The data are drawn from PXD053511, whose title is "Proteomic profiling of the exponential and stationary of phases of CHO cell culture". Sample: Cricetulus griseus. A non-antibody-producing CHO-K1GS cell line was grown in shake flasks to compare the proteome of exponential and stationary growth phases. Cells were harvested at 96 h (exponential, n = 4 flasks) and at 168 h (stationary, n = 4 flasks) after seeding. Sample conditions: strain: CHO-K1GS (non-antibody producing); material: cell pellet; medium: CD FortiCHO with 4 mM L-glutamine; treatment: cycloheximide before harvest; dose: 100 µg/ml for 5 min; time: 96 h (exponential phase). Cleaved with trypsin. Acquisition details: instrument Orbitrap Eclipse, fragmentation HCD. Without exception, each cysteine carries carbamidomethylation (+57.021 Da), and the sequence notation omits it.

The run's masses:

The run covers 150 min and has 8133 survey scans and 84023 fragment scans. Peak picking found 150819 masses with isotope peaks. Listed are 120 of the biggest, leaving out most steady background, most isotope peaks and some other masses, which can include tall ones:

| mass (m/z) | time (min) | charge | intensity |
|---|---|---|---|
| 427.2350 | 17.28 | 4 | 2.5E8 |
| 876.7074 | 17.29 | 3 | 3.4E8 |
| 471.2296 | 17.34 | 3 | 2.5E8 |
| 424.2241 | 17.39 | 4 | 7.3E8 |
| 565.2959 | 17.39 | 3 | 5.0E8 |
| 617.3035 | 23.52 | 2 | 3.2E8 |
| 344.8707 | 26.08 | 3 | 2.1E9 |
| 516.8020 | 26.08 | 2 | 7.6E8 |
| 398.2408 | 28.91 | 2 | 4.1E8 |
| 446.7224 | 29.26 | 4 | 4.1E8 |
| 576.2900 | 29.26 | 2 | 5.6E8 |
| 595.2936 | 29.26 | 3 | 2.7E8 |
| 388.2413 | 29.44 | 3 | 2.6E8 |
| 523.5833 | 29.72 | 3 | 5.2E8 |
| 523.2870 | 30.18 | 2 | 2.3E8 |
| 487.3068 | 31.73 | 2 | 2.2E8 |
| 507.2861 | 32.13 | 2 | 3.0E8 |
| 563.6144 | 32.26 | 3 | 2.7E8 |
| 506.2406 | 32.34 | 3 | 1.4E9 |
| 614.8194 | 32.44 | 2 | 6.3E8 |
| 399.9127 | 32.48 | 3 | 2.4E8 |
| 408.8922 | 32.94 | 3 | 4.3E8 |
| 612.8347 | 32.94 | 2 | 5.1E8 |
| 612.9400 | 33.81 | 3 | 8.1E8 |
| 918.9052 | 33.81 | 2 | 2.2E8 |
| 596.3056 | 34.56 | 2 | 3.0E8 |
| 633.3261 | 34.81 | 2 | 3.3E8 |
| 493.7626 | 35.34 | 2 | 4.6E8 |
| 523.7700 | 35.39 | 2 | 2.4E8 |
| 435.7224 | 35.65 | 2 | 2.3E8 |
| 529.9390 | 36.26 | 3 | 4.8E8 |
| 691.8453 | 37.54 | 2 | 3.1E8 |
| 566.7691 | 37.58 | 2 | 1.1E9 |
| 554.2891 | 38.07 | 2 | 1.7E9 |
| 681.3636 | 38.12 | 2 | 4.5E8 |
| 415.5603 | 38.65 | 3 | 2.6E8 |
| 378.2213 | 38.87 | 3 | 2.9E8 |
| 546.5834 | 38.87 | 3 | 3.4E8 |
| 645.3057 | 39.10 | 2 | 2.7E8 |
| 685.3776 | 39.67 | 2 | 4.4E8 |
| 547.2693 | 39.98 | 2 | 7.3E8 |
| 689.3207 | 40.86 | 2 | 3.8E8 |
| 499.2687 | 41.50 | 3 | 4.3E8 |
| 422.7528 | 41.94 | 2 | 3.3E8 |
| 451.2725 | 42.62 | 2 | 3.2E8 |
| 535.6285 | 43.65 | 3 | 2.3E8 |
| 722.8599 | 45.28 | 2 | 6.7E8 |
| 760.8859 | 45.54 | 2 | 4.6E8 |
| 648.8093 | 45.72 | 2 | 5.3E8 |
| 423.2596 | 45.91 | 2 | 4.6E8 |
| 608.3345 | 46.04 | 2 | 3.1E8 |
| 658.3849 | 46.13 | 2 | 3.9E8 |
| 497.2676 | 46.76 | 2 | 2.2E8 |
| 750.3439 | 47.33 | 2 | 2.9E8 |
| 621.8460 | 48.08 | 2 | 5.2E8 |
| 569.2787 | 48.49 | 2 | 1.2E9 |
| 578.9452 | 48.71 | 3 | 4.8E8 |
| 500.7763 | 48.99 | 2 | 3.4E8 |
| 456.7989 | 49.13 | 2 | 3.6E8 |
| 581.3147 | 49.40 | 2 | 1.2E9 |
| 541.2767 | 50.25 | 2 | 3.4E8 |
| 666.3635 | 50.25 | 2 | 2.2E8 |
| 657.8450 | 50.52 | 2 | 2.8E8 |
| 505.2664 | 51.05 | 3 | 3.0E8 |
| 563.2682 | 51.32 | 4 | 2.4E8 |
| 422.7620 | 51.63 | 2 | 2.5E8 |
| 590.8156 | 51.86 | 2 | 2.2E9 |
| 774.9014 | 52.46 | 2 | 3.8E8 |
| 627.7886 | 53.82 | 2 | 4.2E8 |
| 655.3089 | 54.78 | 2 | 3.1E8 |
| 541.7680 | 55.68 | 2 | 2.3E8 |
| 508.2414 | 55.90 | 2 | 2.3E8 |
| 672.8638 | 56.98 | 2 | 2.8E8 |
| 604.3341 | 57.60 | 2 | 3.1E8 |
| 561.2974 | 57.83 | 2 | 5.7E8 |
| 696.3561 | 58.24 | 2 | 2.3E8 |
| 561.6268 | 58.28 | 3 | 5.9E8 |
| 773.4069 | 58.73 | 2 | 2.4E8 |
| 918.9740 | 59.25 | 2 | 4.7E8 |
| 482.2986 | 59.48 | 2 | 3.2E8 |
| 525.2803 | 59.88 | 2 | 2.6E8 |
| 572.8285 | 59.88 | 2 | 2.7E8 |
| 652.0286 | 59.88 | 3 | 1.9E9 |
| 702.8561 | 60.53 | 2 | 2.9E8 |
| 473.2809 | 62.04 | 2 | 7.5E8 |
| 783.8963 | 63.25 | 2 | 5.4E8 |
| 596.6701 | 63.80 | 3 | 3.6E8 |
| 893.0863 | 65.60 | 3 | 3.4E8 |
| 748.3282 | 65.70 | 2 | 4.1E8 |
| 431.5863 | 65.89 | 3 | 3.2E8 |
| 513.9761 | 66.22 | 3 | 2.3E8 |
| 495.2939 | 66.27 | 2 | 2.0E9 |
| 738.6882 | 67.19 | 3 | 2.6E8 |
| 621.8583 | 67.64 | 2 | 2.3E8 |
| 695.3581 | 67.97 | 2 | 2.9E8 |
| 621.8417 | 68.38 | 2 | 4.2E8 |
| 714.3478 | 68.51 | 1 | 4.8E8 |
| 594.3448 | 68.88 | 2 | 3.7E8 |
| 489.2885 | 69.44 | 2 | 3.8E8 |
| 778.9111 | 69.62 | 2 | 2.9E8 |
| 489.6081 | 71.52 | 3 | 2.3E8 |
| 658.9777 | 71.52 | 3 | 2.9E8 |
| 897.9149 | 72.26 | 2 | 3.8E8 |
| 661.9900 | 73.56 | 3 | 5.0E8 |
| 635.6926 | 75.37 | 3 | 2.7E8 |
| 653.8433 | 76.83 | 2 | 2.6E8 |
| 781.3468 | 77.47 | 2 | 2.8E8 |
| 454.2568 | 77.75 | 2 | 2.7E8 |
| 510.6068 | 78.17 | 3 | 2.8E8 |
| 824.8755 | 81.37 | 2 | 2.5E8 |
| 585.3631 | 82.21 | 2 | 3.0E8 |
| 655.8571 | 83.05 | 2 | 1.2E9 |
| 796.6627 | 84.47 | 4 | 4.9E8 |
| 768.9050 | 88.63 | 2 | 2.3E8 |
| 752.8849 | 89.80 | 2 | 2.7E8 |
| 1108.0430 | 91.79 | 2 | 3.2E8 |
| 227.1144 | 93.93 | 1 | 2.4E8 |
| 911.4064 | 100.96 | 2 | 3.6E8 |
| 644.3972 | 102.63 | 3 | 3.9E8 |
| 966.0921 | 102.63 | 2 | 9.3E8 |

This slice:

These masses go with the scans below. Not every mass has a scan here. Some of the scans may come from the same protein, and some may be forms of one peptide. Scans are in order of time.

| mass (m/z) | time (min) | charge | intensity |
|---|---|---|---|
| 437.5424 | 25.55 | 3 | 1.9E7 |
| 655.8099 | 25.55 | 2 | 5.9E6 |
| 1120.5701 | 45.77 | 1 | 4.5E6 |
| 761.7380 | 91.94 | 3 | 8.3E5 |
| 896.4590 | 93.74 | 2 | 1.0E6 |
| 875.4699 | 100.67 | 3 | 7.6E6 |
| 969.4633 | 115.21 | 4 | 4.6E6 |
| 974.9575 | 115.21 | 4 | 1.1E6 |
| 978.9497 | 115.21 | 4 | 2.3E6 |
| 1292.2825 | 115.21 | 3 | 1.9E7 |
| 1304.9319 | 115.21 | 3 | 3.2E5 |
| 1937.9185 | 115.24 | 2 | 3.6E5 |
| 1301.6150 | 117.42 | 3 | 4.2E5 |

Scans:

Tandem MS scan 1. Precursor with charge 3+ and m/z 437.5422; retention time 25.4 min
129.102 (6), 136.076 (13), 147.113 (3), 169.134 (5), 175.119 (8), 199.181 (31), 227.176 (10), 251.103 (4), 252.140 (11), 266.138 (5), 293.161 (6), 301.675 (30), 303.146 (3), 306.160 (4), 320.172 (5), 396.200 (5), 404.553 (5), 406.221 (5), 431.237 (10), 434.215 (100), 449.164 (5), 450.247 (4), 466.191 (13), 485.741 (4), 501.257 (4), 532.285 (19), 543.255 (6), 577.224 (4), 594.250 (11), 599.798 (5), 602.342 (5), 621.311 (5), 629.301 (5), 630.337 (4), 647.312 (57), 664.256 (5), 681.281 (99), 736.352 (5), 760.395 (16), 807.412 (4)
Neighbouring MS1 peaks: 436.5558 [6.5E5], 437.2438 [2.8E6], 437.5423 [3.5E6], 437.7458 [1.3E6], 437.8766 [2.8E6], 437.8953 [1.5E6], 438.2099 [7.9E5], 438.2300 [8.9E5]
Identified fragments:
136.076 immonium Y
175.119 y_1
266.138 b_4²⁺
303.146 b_2-NH3
306.160 y_2
320.172 b_2
406.221 a_3
434.215 b_3
449.164 y_3-NH3
466.191 y_3
577.224 y_4-NH3
594.250 y_4
602.342 a_5
630.337 b_5
664.256 y_5-NH3
681.281 y_5
Plausible peptides: {"YRNPVSQCMR": "99%"}

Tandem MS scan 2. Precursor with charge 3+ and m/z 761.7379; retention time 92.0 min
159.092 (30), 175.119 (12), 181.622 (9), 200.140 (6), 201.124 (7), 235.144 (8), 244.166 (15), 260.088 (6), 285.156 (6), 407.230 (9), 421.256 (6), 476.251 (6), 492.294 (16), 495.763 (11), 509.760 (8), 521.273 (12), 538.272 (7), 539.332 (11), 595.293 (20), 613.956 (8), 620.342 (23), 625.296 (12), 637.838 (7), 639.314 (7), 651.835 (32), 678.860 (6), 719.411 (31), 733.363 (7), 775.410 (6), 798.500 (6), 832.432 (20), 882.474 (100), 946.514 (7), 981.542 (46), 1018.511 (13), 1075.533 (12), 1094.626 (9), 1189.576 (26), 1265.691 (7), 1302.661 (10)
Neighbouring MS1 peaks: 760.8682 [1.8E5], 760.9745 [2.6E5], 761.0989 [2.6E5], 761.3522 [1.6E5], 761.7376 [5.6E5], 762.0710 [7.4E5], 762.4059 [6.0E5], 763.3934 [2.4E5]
Identified fragments:
159.092 immonium W
244.166 y_2
285.156 int(GNL)
407.230 y_3
421.256 b_4
476.251 int(YVVN)
492.294 b_5
509.760 b_10²⁺
521.273 y_4
538.272 b_11²⁺
595.293 b_12²⁺
620.342 y_5
651.835 b_13²⁺
719.411 y_6
775.410 b_8
832.432 b_9
882.474 y_7
981.542 y_8
1018.511 b_10
1075.533 b_11
1094.626 y_9
1189.576 b_12
1265.691 y_11
1302.661 b_13
Plausible peptides: {"GILHAPDAGWGNLVYVVNYPK": "99%"}

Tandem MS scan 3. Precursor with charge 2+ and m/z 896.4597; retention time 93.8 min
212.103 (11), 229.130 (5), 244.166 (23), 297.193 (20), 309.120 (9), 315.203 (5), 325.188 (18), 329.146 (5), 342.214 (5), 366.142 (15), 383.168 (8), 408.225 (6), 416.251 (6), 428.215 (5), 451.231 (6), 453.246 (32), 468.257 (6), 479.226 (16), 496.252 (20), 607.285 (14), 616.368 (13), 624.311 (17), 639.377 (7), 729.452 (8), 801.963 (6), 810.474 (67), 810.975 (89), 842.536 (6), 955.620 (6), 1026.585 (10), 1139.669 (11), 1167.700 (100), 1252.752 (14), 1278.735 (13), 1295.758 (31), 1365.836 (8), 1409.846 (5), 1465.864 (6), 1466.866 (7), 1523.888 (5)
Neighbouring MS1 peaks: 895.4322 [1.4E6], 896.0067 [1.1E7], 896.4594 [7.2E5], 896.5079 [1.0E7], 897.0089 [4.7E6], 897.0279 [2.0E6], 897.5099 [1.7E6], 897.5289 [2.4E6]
Identified fragments:
244.166 y_2
Plausible peptides: {"PDAGWGNLVYVVNYPK": "40%", "something unlisted": "60%"}

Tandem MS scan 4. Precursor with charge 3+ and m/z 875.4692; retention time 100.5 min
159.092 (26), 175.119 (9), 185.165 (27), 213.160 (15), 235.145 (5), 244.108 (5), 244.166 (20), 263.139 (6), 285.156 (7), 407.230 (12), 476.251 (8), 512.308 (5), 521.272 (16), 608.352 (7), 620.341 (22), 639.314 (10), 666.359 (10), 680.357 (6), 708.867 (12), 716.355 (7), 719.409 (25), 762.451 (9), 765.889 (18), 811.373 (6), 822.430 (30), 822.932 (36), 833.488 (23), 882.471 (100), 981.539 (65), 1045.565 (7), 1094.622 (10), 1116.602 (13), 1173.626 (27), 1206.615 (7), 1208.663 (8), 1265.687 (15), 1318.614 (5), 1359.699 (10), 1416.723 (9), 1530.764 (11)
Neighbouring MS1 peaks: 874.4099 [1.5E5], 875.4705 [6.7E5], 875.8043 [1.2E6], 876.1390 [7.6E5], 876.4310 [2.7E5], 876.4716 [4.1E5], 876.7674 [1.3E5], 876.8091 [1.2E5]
Relative to scan 2, this peptide measures about 341.19 Da heavier. Shared peaks include scan 2's y_3, y_4, y_5, y_6, y_7, y_8, y_9 and y_11. Shifted by that mass: that scan's b_4 to 762.451 (b_7 here), b_5 to 833.488 (b_8 here), b_8 to 1116.602 (b_11 here), b_9 to 1173.626 (b_12 here), b_10 to 1359.699 (b_13 here).
Identified fragments:
159.092 immonium W
185.165 a_2
213.160 b_2
235.145 int(VY-CO)
244.108 int(GW)
244.166 y_2
263.139 int(VY)
285.156 int(GNL)
407.230 y_3
476.251 int(YVVN)
512.308 b_5
521.272 y_4
620.341 y_5
680.357 b_13²⁺
708.867 b_14²⁺
719.409 y_6
762.451 b_7
765.889 b_15²⁺
822.430 b_16²⁺
822.932 b_16²⁺ M+1
833.488 b_8
882.471 y_7
981.539 y_8
1045.565 b_10
1094.622 y_9
1116.602 b_11
1173.626 b_12
1206.615 y_22²⁺
1208.663 y_10
1265.687 y_11
1359.699 b_13
1416.723 b_14
1530.764 b_15
Plausible peptides: {"LVEGILHAPDAGWGNLVYVVNYPK": "99%"}

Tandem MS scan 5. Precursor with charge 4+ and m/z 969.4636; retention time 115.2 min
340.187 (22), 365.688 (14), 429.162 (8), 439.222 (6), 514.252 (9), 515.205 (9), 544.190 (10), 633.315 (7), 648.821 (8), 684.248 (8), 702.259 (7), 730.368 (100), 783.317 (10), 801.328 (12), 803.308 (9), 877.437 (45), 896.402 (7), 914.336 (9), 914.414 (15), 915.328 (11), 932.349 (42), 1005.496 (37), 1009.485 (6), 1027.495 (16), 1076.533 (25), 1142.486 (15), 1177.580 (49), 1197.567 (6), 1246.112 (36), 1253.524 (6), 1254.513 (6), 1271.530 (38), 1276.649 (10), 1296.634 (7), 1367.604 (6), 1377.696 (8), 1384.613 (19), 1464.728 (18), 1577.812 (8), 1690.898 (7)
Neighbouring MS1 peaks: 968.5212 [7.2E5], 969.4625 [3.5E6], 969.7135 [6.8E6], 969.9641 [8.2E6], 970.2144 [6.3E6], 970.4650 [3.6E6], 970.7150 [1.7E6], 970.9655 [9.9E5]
Identified fragments:
340.187 int(EPI)
365.688 y_7²⁺
429.162 int(PSED)
439.222 y_8²⁺
544.190 int(PSEDD)
633.315 y_6
730.368 y_7
803.308 b_7
877.437 y_8
914.336 b_8-H2O
915.328 b_8-NH3
932.349 b_8
1005.496 y_9
1076.533 y_10
1142.486 b_10
1177.580 y_11
1246.112 y_24²⁺
1253.524 b_11-H2O
1254.513 b_11-NH3
1271.530 b_11
1276.649 y_12
1377.696 y_13
1384.613 b_12
1464.728 y_14
1577.812 y_15
1690.898 y_16
Plausible peptides: {"VTEDENDEPIEIPSEDDGTVLLSTVTAQFPGACGLR": "90%"}

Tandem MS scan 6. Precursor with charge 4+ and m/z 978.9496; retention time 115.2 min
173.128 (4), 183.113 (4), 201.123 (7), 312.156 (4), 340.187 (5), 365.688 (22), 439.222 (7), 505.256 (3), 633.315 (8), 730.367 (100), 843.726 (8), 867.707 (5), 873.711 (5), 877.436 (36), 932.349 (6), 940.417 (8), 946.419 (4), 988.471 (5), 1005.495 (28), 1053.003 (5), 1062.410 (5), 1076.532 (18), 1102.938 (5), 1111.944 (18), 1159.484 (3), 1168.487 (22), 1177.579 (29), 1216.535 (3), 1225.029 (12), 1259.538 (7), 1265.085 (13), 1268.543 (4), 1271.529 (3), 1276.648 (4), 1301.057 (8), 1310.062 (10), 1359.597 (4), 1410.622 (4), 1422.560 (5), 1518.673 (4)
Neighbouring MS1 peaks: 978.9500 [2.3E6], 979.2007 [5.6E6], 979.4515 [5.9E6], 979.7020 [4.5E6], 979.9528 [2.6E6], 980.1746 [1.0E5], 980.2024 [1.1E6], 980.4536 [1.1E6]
Identified fragments:
173.128 a_2
183.113 b_2-H2O
201.123 b_2
312.156 b_3-H2O
340.187 int(EPI)
365.688 y_7²⁺
439.222 y_8²⁺
505.256 y_4
633.315 y_6
730.367 y_7
877.436 y_8
932.349 b_8
988.471 y_9-NH3
1005.495 y_9
1076.532 y_10
1177.579 y_11
1265.085 y_24²⁺
1271.529 b_11
1276.648 y_12
Plausible peptides: {"VTEDENDEPIEIPSEDDGTVLLSTVTAQFPGACGLR + a calcium ion in place of two protons (+37.947 Da) (site open)": "40%", "something unlisted": "60%"}

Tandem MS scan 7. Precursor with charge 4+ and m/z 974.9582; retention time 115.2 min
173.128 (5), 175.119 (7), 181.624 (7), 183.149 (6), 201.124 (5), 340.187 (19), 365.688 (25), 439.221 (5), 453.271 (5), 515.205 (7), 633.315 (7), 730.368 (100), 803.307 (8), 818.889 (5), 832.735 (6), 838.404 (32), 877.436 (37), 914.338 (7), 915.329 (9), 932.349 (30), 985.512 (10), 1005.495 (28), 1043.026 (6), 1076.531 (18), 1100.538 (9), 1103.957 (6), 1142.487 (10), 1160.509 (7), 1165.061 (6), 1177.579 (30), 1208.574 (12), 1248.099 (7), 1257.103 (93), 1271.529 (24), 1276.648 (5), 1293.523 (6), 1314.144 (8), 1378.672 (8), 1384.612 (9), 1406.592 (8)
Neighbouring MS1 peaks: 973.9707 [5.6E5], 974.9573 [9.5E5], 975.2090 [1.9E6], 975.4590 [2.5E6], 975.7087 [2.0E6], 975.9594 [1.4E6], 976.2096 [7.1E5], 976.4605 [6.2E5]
Against scan 5, this peptide measures about 21.98 Da heavier. The peaks in common include scan 5's y_7, y_7²⁺, y_8, y_8²⁺, y_9, y_10, y_11 and y_12. Moved by the same mass, divided by the ion's charge: that scan's y_24²⁺ to 1257.103.
Identified fragments:
173.128 a_2
175.119 y_1
201.124 b_2
340.187 int(EPI)
365.688 y_7²⁺
439.221 y_8²⁺
453.271 int(PIEI)
633.315 y_6
730.368 y_7
803.307 b_7
877.436 y_8
914.338 b_8-H2O
915.329 b_8-NH3
932.349 b_8
1005.495 y_9
1043.026 y_20²⁺
1076.531 y_10
1100.538 y_21²⁺
1142.487 b_10
1165.061 y_22²⁺
1177.579 y_11
1208.574 y_23²⁺
1248.099 y_24-H2O²⁺
1257.103 y_24²⁺
1271.529 b_11
1276.648 y_12
1384.612 b_12
Plausible peptides: {"VTEDENDEPIEIPSEDDGTVLLSTVTAQFPGACGLR, carrying a sodium ion in place of a proton (+21.982 Da) at an undetermined site": "90%"}

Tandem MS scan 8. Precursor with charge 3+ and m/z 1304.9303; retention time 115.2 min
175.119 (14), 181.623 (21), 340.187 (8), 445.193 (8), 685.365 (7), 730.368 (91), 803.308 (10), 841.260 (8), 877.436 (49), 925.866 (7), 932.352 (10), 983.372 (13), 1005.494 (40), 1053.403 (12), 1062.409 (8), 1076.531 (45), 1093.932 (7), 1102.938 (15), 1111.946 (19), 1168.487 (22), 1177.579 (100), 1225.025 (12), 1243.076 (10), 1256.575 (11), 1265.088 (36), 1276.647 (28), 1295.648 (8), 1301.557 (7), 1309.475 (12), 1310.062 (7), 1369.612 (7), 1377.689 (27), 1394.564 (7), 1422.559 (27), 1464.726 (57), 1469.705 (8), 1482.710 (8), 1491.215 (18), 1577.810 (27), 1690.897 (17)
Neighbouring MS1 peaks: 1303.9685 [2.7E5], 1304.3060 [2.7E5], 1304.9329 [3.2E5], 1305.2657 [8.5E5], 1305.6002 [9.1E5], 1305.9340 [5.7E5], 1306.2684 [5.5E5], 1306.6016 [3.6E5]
Identified fragments:
175.119 y_1
340.187 int(EPI)
445.193 b_4
730.368 y_7
803.308 b_7
877.436 y_8
932.352 b_8
1005.494 y_9
1076.531 y_10
1177.579 y_11
1276.647 y_12
1309.475 b_11
1377.689 y_13
1394.564 a_12
1422.559 b_12
1464.726 y_14
1482.710 y_28-NH3²⁺
1491.215 y_28²⁺
1577.810 y_15
1690.897 y_16
Plausible peptides: {"VTEDENDEPIEIPSEDDGTVLLSTVTAQFPGACGLR plus a calcium ion in place of two protons (+37.947 Da), site not determined": "40%", "something unlisted": "60%"}

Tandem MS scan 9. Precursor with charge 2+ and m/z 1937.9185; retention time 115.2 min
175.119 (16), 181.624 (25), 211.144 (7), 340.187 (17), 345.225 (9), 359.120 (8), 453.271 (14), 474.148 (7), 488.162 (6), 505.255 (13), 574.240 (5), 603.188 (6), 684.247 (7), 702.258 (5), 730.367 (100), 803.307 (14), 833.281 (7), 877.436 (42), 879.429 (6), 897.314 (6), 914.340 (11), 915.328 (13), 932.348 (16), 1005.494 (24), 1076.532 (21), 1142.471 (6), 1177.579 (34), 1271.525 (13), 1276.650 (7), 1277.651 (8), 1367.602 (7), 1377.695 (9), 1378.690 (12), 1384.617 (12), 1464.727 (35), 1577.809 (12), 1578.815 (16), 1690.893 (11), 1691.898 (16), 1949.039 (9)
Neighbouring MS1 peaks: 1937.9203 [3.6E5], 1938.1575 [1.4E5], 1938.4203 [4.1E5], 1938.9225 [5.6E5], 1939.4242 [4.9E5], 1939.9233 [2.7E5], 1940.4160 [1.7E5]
Same neutral mass as scan 5, in a different charge state and at about the same time. Shared peaks include scan 5's y_9, y_10, y_11, y_12, y_13, y_14, y_15 and y_16.
Identified fragments:
175.119 y_1
211.144 int(PI)
340.187 int(EPI)
345.225 y_3
359.120 int(DEN)
453.271 int(PIEI)
474.148 int(DEND)
488.162 int(EDEN)
505.255 y_4
574.240 b_5
730.367 y_7
803.307 b_7
877.436 y_8
914.340 b_8-H2O
915.328 b_8-NH3
932.348 b_8
1005.494 y_9
1076.532 y_10
1177.579 y_11
1271.525 b_11
1276.650 y_12
1277.651 y_12 M+1
1377.695 y_13
1378.690 y_13 M+1
1384.617 b_12
1464.727 y_14
1577.809 y_15
1578.815 y_15 M+1
1690.893 y_16
1691.898 y_16 M+1
Plausible peptides: {"VTEDENDEPIEIPSEDDGTVLLSTVTAQFPGACGLR": "99%"}

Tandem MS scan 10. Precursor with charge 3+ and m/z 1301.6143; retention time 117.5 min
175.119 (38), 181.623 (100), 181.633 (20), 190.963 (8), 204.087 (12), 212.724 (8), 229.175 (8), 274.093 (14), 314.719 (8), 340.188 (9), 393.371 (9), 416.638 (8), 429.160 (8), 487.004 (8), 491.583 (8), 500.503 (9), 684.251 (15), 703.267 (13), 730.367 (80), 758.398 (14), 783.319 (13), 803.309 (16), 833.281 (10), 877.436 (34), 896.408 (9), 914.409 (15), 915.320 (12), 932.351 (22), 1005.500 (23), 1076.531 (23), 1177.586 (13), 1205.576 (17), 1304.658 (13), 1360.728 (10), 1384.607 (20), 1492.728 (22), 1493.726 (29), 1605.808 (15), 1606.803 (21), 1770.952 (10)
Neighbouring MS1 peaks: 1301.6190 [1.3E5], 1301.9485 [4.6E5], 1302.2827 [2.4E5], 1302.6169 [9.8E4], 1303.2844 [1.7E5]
Identified fragments:
175.119 y_1
340.188 int(EPI)
429.160 int(PSED)
730.367 y_7
803.309 b_7
877.436 y_8
915.320 b_8-NH3
932.351 b_8
1005.500 y_9
1076.531 y_10
1205.576 y_11
1304.658 y_12
1384.607 b_12
1492.728 y_14
1493.726 y_14 M+1
1605.808 y_15
1606.803 y_15 M+1
Plausible peptides: {"VTEDENDEPIEIPSEDDGTVLLSTVT(+27.99)AQFPGACGLR": "35%", "something unlisted": "65%"}

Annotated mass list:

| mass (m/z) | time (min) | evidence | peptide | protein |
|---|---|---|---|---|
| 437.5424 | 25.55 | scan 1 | YRNPVSQCMR | Tardbp |
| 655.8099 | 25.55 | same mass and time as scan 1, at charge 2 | YRNPVSQCMR | Tardbp |
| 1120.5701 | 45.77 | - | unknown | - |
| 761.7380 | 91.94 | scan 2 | GILHAPDAGWGNLVYVVNYPK | Tardbp |
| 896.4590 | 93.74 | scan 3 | PDAGWGNLVYVVNYPK (only a guess) | Tardbp, if the peptide is right |
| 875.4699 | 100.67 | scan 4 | LVEGILHAPDAGWGNLVYVVNYPK | Tardbp |
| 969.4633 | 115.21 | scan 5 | VTEDENDEPIEIPSEDDGTVLLSTVTAQFPGACGLR | Tardbp |
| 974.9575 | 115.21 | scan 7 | VTEDENDEPIEIPSEDDGTVLLSTVTAQFPGACGLR with a sodium ion in place of a proton (+21.982 Da) (unlocalised) | Tardbp |
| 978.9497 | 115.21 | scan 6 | VTEDENDEPIEIPSEDDGTVLLSTVTAQFPGACGLR plus a calcium ion in place of two protons (+37.947 Da), site not determined (only a guess) | Tardbp, if the peptide is right |
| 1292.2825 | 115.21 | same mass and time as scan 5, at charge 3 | VTEDENDEPIEIPSEDDGTVLLSTVTAQFPGACGLR | Tardbp |
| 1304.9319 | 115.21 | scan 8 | VTEDENDEPIEIPSEDDGTVLLSTVTAQFPGACGLR, carrying a calcium ion in place of two protons (+37.947 Da) at an undetermined site (only a guess) | Tardbp, if the peptide is right |
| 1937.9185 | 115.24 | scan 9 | VTEDENDEPIEIPSEDDGTVLLSTVTAQFPGACGLR | Tardbp |
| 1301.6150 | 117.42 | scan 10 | VTEDENDEPIEIPSEDDGTVLLSTVT(+27.99)AQFPGACGLR (only a guess) | Tardbp, if the peptide is right |

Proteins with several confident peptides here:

- Scans 1, 2, 4, 5, 7 and 9: 4 peptides of TAR DNA-binding protein 43 (Tardbp, A0A8C2LUF5). These scans cover residues 7-52 and 56-79 of its 414 residues. Scans 3, 6, 8 and 10 may belong here too.